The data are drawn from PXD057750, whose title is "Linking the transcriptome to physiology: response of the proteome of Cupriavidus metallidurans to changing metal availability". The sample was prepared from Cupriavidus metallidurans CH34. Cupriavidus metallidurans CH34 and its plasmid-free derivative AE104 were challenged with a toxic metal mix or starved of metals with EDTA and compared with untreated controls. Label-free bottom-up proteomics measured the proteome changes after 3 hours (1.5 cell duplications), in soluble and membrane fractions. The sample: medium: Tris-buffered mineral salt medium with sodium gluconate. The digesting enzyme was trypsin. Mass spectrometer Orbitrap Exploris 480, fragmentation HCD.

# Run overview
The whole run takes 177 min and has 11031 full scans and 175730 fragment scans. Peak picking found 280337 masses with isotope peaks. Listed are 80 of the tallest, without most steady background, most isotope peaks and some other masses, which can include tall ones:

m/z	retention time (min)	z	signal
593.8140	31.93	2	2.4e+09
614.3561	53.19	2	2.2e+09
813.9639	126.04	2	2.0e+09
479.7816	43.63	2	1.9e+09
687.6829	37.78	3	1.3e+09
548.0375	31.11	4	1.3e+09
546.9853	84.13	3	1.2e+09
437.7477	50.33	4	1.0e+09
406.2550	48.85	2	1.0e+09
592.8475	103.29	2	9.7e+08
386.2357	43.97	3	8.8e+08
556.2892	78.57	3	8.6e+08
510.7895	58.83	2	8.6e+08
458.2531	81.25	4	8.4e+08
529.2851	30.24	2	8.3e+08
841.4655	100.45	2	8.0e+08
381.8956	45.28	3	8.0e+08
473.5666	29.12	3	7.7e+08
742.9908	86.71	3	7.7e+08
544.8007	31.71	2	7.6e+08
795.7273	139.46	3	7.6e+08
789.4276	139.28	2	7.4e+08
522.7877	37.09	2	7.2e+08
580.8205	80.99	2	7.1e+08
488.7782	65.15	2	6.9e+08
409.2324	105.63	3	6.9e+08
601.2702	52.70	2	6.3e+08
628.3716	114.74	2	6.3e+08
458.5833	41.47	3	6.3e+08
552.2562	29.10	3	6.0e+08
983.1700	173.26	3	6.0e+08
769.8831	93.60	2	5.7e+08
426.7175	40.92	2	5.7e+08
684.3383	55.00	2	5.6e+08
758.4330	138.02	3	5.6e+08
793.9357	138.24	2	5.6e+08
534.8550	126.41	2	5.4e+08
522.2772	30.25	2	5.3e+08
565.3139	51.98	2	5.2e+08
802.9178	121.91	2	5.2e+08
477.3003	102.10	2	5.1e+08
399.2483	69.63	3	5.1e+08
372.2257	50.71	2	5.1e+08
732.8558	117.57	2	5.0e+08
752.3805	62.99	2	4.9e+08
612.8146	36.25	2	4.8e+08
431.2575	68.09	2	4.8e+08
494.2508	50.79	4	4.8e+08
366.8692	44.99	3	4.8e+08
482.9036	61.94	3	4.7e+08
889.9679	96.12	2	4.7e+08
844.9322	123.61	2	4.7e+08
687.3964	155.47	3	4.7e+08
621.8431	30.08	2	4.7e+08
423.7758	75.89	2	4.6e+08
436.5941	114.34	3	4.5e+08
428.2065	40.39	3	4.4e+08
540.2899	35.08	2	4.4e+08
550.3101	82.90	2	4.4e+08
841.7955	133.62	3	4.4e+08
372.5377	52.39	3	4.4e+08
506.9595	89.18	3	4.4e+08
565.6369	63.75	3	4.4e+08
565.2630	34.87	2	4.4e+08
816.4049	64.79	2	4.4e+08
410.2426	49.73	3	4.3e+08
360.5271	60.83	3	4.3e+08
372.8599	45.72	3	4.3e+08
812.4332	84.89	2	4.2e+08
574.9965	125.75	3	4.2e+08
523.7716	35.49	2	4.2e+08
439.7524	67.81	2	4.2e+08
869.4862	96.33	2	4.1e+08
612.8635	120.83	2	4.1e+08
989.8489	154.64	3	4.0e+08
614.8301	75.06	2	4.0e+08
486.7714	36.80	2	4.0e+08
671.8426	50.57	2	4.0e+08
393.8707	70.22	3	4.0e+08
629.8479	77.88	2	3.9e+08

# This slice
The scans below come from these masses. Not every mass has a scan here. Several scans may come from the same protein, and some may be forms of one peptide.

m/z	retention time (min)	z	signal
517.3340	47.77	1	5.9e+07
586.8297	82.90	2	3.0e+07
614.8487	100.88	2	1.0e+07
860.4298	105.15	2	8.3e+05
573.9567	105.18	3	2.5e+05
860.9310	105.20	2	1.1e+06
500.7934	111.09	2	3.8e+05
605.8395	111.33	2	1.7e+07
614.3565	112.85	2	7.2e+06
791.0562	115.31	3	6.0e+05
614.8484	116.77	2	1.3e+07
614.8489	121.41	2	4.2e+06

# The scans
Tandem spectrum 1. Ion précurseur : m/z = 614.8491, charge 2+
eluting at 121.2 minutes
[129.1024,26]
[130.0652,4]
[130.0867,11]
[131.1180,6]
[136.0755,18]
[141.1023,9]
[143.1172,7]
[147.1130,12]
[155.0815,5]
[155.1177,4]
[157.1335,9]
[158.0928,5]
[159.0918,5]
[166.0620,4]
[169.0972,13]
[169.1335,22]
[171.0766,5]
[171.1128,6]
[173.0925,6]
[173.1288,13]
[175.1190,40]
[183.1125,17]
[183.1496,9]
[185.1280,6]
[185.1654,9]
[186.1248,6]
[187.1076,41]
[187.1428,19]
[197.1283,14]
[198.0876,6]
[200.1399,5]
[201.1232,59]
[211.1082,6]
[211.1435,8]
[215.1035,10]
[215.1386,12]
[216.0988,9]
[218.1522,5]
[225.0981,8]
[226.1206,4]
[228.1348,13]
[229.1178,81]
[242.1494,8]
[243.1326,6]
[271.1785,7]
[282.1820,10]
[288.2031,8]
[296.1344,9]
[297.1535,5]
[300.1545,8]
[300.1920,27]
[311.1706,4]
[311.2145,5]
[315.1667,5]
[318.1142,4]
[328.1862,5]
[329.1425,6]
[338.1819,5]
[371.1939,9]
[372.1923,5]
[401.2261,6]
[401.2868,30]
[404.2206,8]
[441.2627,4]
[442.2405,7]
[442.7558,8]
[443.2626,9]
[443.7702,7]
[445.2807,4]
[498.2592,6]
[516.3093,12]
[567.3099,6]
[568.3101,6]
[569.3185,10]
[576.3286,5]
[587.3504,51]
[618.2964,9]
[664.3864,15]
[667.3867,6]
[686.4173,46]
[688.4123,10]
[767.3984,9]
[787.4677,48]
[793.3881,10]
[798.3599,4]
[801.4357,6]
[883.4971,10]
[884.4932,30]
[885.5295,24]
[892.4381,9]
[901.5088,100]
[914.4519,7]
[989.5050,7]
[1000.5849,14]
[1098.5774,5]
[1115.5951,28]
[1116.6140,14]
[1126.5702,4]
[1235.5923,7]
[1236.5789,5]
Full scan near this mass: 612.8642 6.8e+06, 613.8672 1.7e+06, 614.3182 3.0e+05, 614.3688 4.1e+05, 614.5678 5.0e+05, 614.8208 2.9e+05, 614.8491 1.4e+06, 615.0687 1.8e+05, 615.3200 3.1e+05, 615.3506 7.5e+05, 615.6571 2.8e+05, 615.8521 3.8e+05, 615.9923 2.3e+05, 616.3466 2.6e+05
Ion assignments:
* 175.1190 = y1+ +R
* 288.2031 = y2+ +L
* 401.2868 = y3+ +L
* 516.3093 = y4+ +D
* 587.3504 = y5+ +A
* 686.4173 = y6+ +V
* 787.4677 = y7+ +T
* 901.5088 = y8+ +N
* 1000.5849 = y9+ +V
* 1115.5951 = y10+ +N[Deamidated]
* 229.1178 = b2+ +LN[Deamidated]
* 328.1862 = b3+ +V
* 158.0928 = y1-NH3+
* 271.1785 = y2-NH3+
* 883.4971 = y8-H2O+
* 1098.5774 = y10-NH3+
* 211.1082 = b2-H2O+
* 201.1232 = a2+
* 300.1920 = a3+
* 143.1172 = int VA-CO
* 171.1128 = int VA
* 187.1076 = int N[Deamidated]V-CO
* 198.0876 = int NT-H2O
* 215.1035 = int N[Deamidated]V
* 216.0988 = int NT
* 297.1535 = int VNT-H2O
* 300.1545 = int ADL
* 315.1667 = int VNT
* 329.1425 = int N[Deamidated]VN
ID: LN[Deamidated]VNTVADLLR (confident, 99%)
Protein: Two component transcriptional regulator, LuxR family (Rmet_1194, Q1LP46)

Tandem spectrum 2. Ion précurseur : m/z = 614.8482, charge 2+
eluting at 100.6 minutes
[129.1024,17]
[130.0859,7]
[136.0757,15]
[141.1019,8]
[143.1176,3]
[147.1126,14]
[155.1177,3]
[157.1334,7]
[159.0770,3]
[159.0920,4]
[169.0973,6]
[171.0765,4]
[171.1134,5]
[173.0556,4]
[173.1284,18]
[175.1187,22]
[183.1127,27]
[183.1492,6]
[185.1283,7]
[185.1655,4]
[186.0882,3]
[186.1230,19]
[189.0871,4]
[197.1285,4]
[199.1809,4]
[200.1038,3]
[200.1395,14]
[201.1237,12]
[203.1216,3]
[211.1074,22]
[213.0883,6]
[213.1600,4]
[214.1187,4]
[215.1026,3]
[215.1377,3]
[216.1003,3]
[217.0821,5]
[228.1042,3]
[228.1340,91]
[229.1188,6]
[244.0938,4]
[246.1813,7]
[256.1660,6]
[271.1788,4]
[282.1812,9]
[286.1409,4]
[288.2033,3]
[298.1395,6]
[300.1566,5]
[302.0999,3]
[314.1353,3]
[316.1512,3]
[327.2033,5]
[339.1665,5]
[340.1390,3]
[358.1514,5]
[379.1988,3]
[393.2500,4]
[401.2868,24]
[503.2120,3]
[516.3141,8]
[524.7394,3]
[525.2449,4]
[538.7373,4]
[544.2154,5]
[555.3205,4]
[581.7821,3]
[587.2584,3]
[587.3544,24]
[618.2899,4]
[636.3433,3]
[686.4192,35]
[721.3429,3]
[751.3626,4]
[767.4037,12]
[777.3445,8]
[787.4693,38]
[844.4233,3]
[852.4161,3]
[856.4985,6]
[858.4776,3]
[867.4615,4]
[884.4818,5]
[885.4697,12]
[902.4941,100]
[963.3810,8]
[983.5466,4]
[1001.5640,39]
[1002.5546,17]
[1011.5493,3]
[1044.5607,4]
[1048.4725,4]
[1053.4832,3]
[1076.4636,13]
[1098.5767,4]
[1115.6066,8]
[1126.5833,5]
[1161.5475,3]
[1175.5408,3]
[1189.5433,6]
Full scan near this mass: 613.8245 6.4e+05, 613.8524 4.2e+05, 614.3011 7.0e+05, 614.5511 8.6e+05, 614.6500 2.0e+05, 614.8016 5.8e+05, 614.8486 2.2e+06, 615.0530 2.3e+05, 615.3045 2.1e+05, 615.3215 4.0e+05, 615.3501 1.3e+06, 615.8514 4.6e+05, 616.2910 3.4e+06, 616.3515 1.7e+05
The same precursor as scan 1, but 21 min earlier. A modification may sit on another residue here, which would move the fragments between the two sites. Recurring here: scan 1's y1+, y2+, y3+, y4+, y5+, y6+, y7+ and y10+.
Ion assignments:
* 175.1187 = y1+ +R
* 288.2033 = y2+ +L
* 401.2868 = y3+ +L
* 516.3141 = y4+ +D
* 587.3544 = y5+ +A
* 686.4192 = y6+ +V
* 787.4693 = y7+ +T
* 902.4941 = y8+ +N[Deamidated]
* 1001.5640 = y9+ +V
* 1115.6066 = y10+ +N
* 228.1340 = b2+ +LN
* 327.2033 = b3+ +V
* 271.1788 = y2-NH3+
* 884.4818 = y8-H2O+
* 885.4697 = y8-NH3+
* 983.5466 = y9-H2O+
* 1098.5767 = y10-NH3+
* 211.1074 = b2-NH3+
* 200.1395 = a2+
* 143.1176 = int VA-CO
* 171.1134 = int VA
* 173.1284 = int TV-CO
* 183.1127 = int TV-H2O
* 186.1230 = int NV-CO
* 189.0871 = int N[Deamidated]T-CO
* 201.1237 = int TV
* 214.1187 = int NV
* 215.1026 = int VN[Deamidated]
* 217.0821 = int N[Deamidated]T
* 229.1188 = int DL
* 286.1409 = int VAD
* 298.1395 = int VN[Deamidated]T-H2O
* 300.1566 = int ADL
* 316.1512 = int VN[Deamidated]T
ID: LNVN[Deamidated]TVADLLR (confident, 99%)
Protein: Two component transcriptional regulator, LuxR family (Rmet_1194, Q1LP46)

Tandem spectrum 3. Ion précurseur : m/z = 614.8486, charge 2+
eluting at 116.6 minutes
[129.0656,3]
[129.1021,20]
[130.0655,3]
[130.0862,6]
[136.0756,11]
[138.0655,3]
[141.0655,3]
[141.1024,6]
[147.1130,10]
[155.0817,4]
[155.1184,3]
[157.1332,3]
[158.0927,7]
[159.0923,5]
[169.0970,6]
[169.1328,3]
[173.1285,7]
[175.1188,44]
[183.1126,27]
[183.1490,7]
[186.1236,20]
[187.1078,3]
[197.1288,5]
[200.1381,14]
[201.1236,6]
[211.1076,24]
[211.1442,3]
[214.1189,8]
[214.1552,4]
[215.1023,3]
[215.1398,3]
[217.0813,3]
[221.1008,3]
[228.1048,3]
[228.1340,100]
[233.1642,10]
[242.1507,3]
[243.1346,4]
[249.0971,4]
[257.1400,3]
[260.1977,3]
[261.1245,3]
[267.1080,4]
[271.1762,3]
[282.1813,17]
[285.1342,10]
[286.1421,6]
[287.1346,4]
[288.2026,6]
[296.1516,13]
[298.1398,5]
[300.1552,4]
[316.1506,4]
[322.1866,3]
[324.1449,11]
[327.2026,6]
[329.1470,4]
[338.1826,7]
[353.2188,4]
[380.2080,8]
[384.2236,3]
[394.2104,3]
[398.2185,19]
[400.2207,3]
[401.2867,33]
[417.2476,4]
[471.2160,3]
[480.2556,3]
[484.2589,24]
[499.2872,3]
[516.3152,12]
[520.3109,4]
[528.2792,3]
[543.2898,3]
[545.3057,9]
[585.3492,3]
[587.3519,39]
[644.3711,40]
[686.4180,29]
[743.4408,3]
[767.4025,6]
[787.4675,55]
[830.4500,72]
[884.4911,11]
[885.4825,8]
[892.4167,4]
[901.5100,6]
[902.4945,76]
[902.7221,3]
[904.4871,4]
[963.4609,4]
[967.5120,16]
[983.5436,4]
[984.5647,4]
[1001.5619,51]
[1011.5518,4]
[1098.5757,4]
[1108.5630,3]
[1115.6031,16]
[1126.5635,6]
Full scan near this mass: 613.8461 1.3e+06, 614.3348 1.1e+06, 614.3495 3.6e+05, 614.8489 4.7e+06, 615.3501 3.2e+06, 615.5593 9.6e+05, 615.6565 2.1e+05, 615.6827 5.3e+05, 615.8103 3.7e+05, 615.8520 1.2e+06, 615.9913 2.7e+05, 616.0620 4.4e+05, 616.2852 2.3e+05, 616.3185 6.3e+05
Same precursor as scan 2, but 16 min later. Recurring here: that scan's y3+, y4+, y5+, y6+, y7+, y8+, y9+ and y10+.
Ion assignments:
* 175.1188 = y1+ +R
* 288.2026 = y2+ +L
* 401.2867 = y3+ +L
* 516.3152 = y4+ +D
* 587.3519 = y5+ +A
* 686.4180 = y6+ +V
* 787.4675 = y7+ +T
* 902.4945 = y8+ +N[Deamidated]
* 1001.5619 = y9+ +V
* 1115.6031 = y10+ +N
* 228.1340 = b2+ +LN
* 327.2026 = b3+ +V
* 158.0927 = y1-NH3+
* 271.1762 = y2-NH3+
* 499.2872 = y4-NH3+
* 884.4911 = y8-H2O+
* 983.5436 = y9-H2O+
* 1098.5757 = y10-NH3+
* 211.1076 = b2-NH3+
* 200.1381 = a2+
* 173.1285 = int TV-CO
* 183.1126 = int TV-H2O
* 186.1236 = int NV-CO
* 187.1078 = int VN[Deamidated]-CO
* 201.1236 = int TV
* 214.1189 = int NV
* 215.1023 = int VN[Deamidated]
* 217.0813 = int N[Deamidated]T
* 286.1421 = int VAD
* 298.1398 = int VN[Deamidated]T-H2O
* 300.1552 = int ADL
* 316.1506 = int VN[Deamidated]T
* 329.1470 = int NVN[Deamidated]
ID: LNVN[Deamidated]TVADLLR (confident, 99%)
Protein: Two component transcriptional regulator, LuxR family (Rmet_1194, Q1LP46)

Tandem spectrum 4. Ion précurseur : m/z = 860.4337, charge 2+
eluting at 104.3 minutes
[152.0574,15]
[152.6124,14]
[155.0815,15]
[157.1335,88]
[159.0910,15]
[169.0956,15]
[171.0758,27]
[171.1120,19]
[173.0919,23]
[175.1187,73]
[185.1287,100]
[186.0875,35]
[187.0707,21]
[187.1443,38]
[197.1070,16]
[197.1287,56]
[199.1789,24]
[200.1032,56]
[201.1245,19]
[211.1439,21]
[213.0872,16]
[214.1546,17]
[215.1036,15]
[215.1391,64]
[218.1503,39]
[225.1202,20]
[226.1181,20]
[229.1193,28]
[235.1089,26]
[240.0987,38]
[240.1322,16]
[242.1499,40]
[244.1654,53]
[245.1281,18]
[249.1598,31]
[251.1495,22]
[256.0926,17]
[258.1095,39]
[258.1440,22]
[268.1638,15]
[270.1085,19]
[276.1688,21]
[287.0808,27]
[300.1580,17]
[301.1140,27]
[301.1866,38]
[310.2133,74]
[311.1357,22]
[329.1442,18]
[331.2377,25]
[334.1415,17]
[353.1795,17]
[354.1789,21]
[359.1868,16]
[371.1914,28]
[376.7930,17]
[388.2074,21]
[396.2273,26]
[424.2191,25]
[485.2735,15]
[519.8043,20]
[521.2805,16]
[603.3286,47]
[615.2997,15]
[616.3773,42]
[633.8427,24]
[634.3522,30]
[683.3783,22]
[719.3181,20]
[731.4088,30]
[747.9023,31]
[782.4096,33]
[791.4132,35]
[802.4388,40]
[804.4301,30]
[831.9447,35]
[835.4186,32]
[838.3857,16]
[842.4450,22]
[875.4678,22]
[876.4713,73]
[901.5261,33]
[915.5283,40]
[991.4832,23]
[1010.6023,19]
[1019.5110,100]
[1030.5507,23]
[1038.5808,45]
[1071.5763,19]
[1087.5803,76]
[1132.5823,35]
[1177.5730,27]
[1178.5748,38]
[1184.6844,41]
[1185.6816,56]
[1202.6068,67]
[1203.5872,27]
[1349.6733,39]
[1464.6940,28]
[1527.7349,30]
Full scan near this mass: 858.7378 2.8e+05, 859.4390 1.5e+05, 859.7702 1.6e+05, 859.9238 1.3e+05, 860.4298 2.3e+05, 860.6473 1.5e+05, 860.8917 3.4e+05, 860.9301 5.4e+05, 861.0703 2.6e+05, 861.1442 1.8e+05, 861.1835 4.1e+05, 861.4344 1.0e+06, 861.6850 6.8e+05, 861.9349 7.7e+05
Ion assignments:
* 175.1187 = y1+ +R
* 276.1688 = y2+ +T
* 616.3773 = y5+ +QVI
* 731.4088 = y6+ +D
* 802.4388 = y7+ +A
* 915.5283 = y8+ +L
* 1030.5507 = y9+ +D
* 1087.5803 = y10+ +G
* 1202.6068 = y11+ +D
* 1349.6733 = y12+ +F
* 1464.6940 = y13+ +D
* 185.1287 = b2+ +AL
* 371.1914 = b4+ +AD
* 353.1795 = b4-H2O+
* 1527.7349 = b15-H2O+
* 157.1335 = a2+
* 300.1580 = int LAD
* 334.1415 = int ADF
ID: ALADFDGDLADQVITR (confident, 99%)
Protein: Phosphate-specific transport system accessory protein PhoU (phoU, Q1LLB6)

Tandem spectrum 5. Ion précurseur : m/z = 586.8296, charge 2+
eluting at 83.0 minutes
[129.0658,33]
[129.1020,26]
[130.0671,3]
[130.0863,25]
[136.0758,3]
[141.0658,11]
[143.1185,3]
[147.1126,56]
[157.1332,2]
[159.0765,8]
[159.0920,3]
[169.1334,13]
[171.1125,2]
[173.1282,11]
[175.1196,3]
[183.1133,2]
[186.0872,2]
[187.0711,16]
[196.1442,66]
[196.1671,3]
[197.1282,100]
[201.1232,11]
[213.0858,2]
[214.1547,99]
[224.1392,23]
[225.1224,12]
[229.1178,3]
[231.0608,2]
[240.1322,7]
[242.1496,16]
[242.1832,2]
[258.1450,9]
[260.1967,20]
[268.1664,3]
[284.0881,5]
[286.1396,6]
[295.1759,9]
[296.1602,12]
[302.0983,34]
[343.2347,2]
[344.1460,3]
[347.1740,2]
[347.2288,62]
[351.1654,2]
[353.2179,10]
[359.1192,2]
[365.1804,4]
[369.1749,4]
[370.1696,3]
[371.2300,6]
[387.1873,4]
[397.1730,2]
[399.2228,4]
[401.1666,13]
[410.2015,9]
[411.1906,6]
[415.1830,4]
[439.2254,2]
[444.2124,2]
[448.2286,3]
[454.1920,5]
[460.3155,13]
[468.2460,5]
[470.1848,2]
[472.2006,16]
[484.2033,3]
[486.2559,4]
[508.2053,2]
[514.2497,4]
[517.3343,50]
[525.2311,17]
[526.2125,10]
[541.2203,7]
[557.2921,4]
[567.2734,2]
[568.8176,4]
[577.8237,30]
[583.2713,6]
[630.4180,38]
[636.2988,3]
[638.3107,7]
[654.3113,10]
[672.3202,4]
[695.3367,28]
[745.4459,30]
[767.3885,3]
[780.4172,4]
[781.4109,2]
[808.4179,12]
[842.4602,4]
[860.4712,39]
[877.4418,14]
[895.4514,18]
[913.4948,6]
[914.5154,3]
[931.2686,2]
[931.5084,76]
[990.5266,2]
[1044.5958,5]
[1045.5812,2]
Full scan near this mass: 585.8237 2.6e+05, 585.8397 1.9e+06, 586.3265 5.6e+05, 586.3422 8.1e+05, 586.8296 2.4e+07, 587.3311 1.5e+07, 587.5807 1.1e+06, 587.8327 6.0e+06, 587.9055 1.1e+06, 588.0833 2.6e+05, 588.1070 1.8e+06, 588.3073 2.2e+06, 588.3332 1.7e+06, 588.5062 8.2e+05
Ion assignments:
* 147.1126 = y1+ +K
* 260.1967 = y2+ +I
* 347.2288 = y3+ +S
* 460.3155 = y4+ +I
* 517.3343 = y5+ +G
* 630.4180 = y6+ +L
* 745.4459 = y7+ +D
* 860.4712 = y8+ +D
* 931.5084 = y9+ +A
* 1044.5958 = y10+ +I
* 242.1496 = b2+ +QI
* 129.1020 = y1-H2O+
* 130.0863 = y1-NH3+
* 842.4602 = y8-H2O+
* 913.4948 = y9-H2O+
* 224.1392 = b2-H2O+
* 225.1224 = b2-NH3+
* 295.1759 = b3-H2O+
* 296.1602 = b3-NH3+
* 410.2015 = b4-H2O+
* 411.1906 = b4-NH3+
* 525.2311 = b5-H2O+
* 526.2125 = b5-NH3+
* 638.3107 = b6-H2O+
* 695.3367 = b7-H2O+
* 808.4179 = b8-H2O+
* 895.4514 = b9-H2O+
* 214.1547 = a2+
* 577.8237 = precursor-H2O++
* 143.1185 = int LG-CO
* 159.0765 = int AD-CO
* 171.1125 = int LG
* 173.1282 = int IS-CO
* 183.1133 = int IS-H2O
* 187.0711 = int AD
* 201.1232 = int IS
* 229.1178 = int DL
* 231.0608 = int DD
* 240.1322 = int GIS-H2O
* 258.1450 = int GIS
* 286.1396 = int DLG
* 302.0983 = int ADD
* 344.1460 = int DDL
* 371.2300 = int LGIS
* 399.2228 = int DLGI
* 401.1666 = int DDLG
* 415.1830 = int IADD
ID: QIADDLGISIK (confident, 99%)
Protein: Two component transcriptional regulator, LuxR family (Rmet_1194, Q1LP46)

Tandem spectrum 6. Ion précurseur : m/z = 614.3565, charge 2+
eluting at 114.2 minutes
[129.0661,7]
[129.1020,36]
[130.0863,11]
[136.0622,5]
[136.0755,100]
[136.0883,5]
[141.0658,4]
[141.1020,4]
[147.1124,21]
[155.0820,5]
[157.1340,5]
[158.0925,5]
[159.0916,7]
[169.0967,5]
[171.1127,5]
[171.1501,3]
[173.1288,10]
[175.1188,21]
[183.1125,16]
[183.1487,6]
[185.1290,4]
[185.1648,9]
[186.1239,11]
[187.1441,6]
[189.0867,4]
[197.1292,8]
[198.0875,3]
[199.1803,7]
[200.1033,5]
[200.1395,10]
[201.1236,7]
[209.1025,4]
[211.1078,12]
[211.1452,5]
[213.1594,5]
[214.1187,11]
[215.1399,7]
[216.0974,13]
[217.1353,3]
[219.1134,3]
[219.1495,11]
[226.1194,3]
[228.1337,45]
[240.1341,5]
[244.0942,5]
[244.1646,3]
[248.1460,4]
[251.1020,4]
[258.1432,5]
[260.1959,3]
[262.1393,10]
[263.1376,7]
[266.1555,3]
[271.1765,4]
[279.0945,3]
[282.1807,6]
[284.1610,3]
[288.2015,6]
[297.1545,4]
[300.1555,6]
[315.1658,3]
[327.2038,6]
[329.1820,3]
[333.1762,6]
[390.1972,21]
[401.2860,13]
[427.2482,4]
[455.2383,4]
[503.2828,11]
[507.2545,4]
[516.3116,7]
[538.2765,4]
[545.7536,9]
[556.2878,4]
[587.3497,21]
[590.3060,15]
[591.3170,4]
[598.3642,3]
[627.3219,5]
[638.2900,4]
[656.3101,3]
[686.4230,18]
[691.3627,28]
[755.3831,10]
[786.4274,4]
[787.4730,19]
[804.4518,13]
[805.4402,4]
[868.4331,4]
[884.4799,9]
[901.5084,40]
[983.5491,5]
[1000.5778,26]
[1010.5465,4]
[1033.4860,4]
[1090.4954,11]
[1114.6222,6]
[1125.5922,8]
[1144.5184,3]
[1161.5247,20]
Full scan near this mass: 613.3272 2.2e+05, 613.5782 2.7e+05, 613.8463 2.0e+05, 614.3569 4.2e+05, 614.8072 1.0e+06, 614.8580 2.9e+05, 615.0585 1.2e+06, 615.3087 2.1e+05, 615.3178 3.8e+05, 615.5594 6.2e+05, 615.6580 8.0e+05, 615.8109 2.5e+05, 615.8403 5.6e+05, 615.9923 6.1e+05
Compared with scan 2, the neutral mass is about 0.98 Da lighter. Recurring here: that scan's b3+, y1+, y2+, y3+, y4+, y5+, y6+ and y7+. Shifted by that mass: scan 2's y8+ to 901.5084, y9+ to 1000.5778, y10+ to 1114.6222.
Ion assignments:
* 175.1188 = y1+ +R
* 288.2015 = y2+ +L
* 401.2860 = y3+ +L
* 516.3116 = y4+ +D
* 587.3497 = y5+ +A
* 686.4230 = y6+ +V
* 787.4730 = y7+ +T
* 901.5084 = y8+ +N
* 1000.5778 = y9+ +V
* 1114.6222 = y10+ +N
* 228.1337 = b2+ +LN
* 327.2038 = b3+ +V
* 158.0925 = y1-NH3+
* 271.1765 = y2-NH3+
* 884.4799 = y8-NH3+
* 983.5491 = y9-NH3+
* 211.1078 = b2-NH3+
* 200.1395 = a2+
* 297.1545 = int VNT-H2O
* 300.1555 = int ADL
* 315.1658 = int VNT
ID: LNVNTVADLLR (confident, 99%)
Protein: Two component transcriptional regulator, LuxR family (Rmet_1194, Q1LP46)

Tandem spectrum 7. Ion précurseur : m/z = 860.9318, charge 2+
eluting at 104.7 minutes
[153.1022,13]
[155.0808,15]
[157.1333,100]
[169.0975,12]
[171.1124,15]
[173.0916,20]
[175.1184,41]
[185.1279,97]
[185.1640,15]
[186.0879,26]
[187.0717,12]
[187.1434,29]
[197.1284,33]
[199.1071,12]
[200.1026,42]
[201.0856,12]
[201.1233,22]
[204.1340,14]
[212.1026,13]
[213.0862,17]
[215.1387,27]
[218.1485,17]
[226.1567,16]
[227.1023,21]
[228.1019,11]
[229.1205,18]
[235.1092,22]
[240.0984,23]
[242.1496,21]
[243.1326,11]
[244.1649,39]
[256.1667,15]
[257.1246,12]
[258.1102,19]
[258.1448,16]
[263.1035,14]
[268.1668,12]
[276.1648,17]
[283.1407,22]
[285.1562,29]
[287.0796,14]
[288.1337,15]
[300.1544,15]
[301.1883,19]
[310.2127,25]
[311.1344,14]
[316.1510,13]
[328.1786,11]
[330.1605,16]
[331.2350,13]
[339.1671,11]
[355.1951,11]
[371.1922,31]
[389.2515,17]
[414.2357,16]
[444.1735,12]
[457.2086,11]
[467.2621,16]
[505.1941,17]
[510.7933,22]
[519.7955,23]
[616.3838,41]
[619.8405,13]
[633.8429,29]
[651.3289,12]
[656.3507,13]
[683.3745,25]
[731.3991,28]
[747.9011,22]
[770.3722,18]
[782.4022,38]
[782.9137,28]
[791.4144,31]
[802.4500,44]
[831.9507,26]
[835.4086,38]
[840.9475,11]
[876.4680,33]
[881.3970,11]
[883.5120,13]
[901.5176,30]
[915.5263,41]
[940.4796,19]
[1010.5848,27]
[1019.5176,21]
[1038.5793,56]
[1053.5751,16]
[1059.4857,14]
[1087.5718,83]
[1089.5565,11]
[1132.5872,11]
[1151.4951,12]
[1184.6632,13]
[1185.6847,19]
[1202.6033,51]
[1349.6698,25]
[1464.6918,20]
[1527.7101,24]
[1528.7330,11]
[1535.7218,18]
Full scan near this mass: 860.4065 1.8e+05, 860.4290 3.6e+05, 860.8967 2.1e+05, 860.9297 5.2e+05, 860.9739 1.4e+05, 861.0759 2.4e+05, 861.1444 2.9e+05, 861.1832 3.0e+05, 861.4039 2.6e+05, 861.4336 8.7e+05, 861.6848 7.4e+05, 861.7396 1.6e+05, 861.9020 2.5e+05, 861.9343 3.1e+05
Ion assignments:
* 175.1184 = y1+ +R
* 276.1648 = y2+ +T
* 389.2515 = y3+ +I
* 616.3838 = y5+ +QV
* 731.3991 = y6+ +D
* 802.4500 = y7+ +A
* 915.5263 = y8+ +L
* 1087.5718 = y10+ +GD
* 1202.6033 = y11+ +D
* 1349.6698 = y12+ +F
* 1464.6918 = y13+ +D
* 1535.7218 = y14+ +A
* 185.1279 = b2+ +AL
* 256.1667 = b3+ +A
* 371.1922 = b4+ +D
* 1527.7101 = b15-H2O+
* 1528.7330 = b15-NH3+
* 157.1333 = a2+
* 300.1544 = int LAD
ID: ALADFDGDLADQVITR with an M+1 precursor (confident, 99%)
Protein: Phosphate-specific transport system accessory protein PhoU (phoU, Q1LLB6)

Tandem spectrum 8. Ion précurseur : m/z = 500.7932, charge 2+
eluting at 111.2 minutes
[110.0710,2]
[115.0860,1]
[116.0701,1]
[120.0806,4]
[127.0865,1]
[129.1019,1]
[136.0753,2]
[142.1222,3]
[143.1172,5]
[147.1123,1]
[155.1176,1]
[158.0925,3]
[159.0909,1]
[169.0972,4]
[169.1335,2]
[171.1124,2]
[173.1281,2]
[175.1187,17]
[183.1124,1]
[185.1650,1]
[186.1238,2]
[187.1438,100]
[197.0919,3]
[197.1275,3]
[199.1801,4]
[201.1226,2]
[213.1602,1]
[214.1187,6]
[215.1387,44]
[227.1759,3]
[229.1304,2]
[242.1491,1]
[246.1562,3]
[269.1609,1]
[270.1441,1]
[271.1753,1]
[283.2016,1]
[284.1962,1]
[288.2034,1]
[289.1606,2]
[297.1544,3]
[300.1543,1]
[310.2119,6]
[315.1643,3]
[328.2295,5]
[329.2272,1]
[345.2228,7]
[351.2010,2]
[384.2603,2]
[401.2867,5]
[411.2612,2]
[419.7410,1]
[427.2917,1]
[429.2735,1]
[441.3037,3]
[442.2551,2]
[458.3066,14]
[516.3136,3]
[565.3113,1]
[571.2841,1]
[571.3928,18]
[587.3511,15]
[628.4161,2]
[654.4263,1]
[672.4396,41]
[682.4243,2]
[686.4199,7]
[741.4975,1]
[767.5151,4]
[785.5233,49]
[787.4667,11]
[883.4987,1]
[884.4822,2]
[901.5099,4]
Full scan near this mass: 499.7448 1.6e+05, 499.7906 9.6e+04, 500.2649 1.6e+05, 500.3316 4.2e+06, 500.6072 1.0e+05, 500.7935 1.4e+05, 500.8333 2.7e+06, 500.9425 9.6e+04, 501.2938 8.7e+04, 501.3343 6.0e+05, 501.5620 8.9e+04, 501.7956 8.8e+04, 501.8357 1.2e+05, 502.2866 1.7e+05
Relative to scan 6, the neutral mass is about 227.13 Da lighter. The peaks in common include that scan's y1+, y2+, y3+, y4+, y5+, y6+, y7+ and y8+.
Ion assignments:
* 175.1187 = y1+ +R
* 288.2034 = y2+ +L
* 401.2867 = y3+ +L
* 516.3136 = y4+ +D
* 587.3511 = y5+ +A
* 686.4199 = y6+ +V
* 787.4667 = y7+ +T
* 901.5099 = y8+ +N
* 214.1187 = b2+ +VN
* 315.1643 = b3+ +T
* 158.0925 = y1-NH3+
* 271.1753 = y2-NH3+
* 384.2603 = y3-NH3+
* 883.4987 = y8-H2O+
* 884.4822 = y8-NH3+
* 442.2551 = y8-H2O++
* 197.0919 = b2-NH3+
* 297.1544 = b3-H2O+
* 186.1238 = a2+
ID: VNTVADLLR (confident, 99%)
Protein: Two component transcriptional regulator, LuxR family (Rmet_1194, Q1LP46)

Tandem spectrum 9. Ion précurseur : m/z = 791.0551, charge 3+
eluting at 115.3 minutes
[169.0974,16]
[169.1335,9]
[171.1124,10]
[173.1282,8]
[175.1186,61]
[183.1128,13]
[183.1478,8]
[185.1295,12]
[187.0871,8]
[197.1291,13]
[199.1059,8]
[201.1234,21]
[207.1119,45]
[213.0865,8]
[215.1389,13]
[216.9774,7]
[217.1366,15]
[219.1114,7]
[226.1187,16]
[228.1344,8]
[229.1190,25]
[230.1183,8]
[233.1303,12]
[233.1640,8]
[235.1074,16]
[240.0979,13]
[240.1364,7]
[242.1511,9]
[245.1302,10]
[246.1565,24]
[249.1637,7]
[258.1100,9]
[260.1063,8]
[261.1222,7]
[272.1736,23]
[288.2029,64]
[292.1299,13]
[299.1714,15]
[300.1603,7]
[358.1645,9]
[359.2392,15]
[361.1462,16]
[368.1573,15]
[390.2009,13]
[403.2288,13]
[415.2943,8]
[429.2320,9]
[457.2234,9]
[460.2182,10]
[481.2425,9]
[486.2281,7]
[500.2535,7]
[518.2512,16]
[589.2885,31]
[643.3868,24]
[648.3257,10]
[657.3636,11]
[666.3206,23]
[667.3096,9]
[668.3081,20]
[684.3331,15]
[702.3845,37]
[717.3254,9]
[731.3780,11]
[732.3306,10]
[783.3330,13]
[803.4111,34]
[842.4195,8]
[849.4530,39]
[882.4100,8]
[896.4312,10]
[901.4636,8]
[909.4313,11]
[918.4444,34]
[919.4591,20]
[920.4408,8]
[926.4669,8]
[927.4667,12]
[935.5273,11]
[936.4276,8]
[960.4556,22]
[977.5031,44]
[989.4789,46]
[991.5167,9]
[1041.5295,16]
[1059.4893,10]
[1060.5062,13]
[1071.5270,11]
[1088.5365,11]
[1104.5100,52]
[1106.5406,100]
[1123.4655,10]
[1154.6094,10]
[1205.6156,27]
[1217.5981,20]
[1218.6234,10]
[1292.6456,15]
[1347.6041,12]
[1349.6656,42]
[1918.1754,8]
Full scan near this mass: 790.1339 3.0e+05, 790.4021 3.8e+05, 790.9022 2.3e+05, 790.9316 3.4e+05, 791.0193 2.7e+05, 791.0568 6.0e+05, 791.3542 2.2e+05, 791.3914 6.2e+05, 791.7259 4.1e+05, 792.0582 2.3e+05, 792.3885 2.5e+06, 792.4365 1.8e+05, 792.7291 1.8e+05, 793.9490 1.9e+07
Ion assignments:
* 175.1186 = y1+ +R
* 246.1565 = y2+ +A
* 359.2392 = y3+ +I
* 643.3868 = y6+ +GNI
* 803.4111 = y7+ +C[Carbamidomethyl]
* 918.4444 = y8+ +D
* 989.4789 = y9+ +A
* 1104.5100 = y10+ +D
* 1217.5981 = y11+ +I
* 258.1100 = b2+ +EQ
* 684.3331 = b6+
* 926.4669 = b8+ +LE
* 240.0979 = b2-H2O+
* 368.1573 = b3-H2O+
* 481.2425 = b4-H2O+
* 666.3206 = b6-H2O+
* 667.3096 = b6-NH3+
* 909.4313 = b8-NH3+
* 299.1714 = int LNA
ID: EQQLNALEVEIDADC[Carbamidomethyl]GNIIAR (confident, 99%)
Protein: Phosphate-specific transport system accessory protein PhoU (phoU, Q1LLB6)

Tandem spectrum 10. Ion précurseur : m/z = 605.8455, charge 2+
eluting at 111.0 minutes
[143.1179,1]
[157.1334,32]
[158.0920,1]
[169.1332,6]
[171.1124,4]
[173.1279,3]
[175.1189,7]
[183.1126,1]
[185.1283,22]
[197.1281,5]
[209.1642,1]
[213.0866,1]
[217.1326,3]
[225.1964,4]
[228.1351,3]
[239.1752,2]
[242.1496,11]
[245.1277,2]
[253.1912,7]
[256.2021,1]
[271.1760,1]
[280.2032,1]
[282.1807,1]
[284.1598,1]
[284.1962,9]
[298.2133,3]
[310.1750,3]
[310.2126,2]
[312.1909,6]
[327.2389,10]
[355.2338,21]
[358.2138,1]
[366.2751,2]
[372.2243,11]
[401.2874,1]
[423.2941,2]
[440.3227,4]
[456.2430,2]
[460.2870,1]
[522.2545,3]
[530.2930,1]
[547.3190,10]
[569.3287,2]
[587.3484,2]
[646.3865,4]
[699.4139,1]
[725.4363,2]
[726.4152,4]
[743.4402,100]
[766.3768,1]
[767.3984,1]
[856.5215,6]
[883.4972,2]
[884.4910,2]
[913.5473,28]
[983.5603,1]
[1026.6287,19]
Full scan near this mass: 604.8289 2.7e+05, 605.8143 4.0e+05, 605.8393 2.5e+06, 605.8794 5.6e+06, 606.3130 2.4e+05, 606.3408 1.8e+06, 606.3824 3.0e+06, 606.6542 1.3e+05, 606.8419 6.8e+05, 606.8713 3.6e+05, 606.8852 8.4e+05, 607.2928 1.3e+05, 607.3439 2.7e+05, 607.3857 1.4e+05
Ion assignments:
* 175.1189 = y1+ +R
* 401.2874 = y3+ +LL
* 587.3484 = y5+ +AD
* 884.4910 = y8+ +N[Ammonia-loss]TV
* 983.5603 = y9+ +V
* 228.1351 = b2+ +LN
* 158.0920 = y1-NH3+
* 271.1760 = y2-NH3+
* 310.1750 = b3-NH3+
ID: LNVN[Ammonia-loss]TVADLLR (doubtful, 20%) or LN[Ammonia-loss]VNTVADLLR (doubtful, 10%)
Protein: Two component transcriptional regulator, LuxR family (Rmet_1194, Q1LP46), if the peptide is right

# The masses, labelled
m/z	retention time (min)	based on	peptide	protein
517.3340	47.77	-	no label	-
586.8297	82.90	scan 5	QIADDLGISIK	Two component transcriptional regulator, LuxR family (Q1LP46)
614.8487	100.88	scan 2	LNVN[Deamidated]TVADLLR	Two component transcriptional regulator, LuxR family (Q1LP46)
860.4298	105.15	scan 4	ALADFDGDLADQVITR	phoU
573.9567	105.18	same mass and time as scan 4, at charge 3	ALADFDGDLADQVITR	phoU
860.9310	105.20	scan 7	ALADFDGDLADQVITR with an M+1 precursor	phoU
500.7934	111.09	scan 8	VNTVADLLR	Two component transcriptional regulator, LuxR family (Q1LP46)
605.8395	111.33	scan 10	LNVN[Ammonia-loss]TVADLLR (only a guess)	Two component transcriptional regulator, LuxR family (Q1LP46), if the peptide is right
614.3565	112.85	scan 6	LNVNTVADLLR	Two component transcriptional regulator, LuxR family (Q1LP46)
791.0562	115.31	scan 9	EQQLNALEVEIDADC[Carbamidomethyl]GNIIAR	phoU
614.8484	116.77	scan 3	LNVN[Deamidated]TVADLLR	Two component transcriptional regulator, LuxR family (Q1LP46)
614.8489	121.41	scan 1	LN[Deamidated]VNTVADLLR	Two component transcriptional regulator, LuxR family (Q1LP46)

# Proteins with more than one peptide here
- Scans 1, 2, 3, 5, 6 and 8: 3 peptides of Two component transcriptional regulator, LuxR family (Rmet_1194, Q1LP46). These scans cover residues 170-180 and 193-203 of its 210 residues. Scan 10 may belong here too.
- Scans 4, 7 and 9: 2 peptides of Phosphate-specific transport system accessory protein PhoU (phoU, Q1LLB6). These scans cover residues 38-74 of its 234 residues.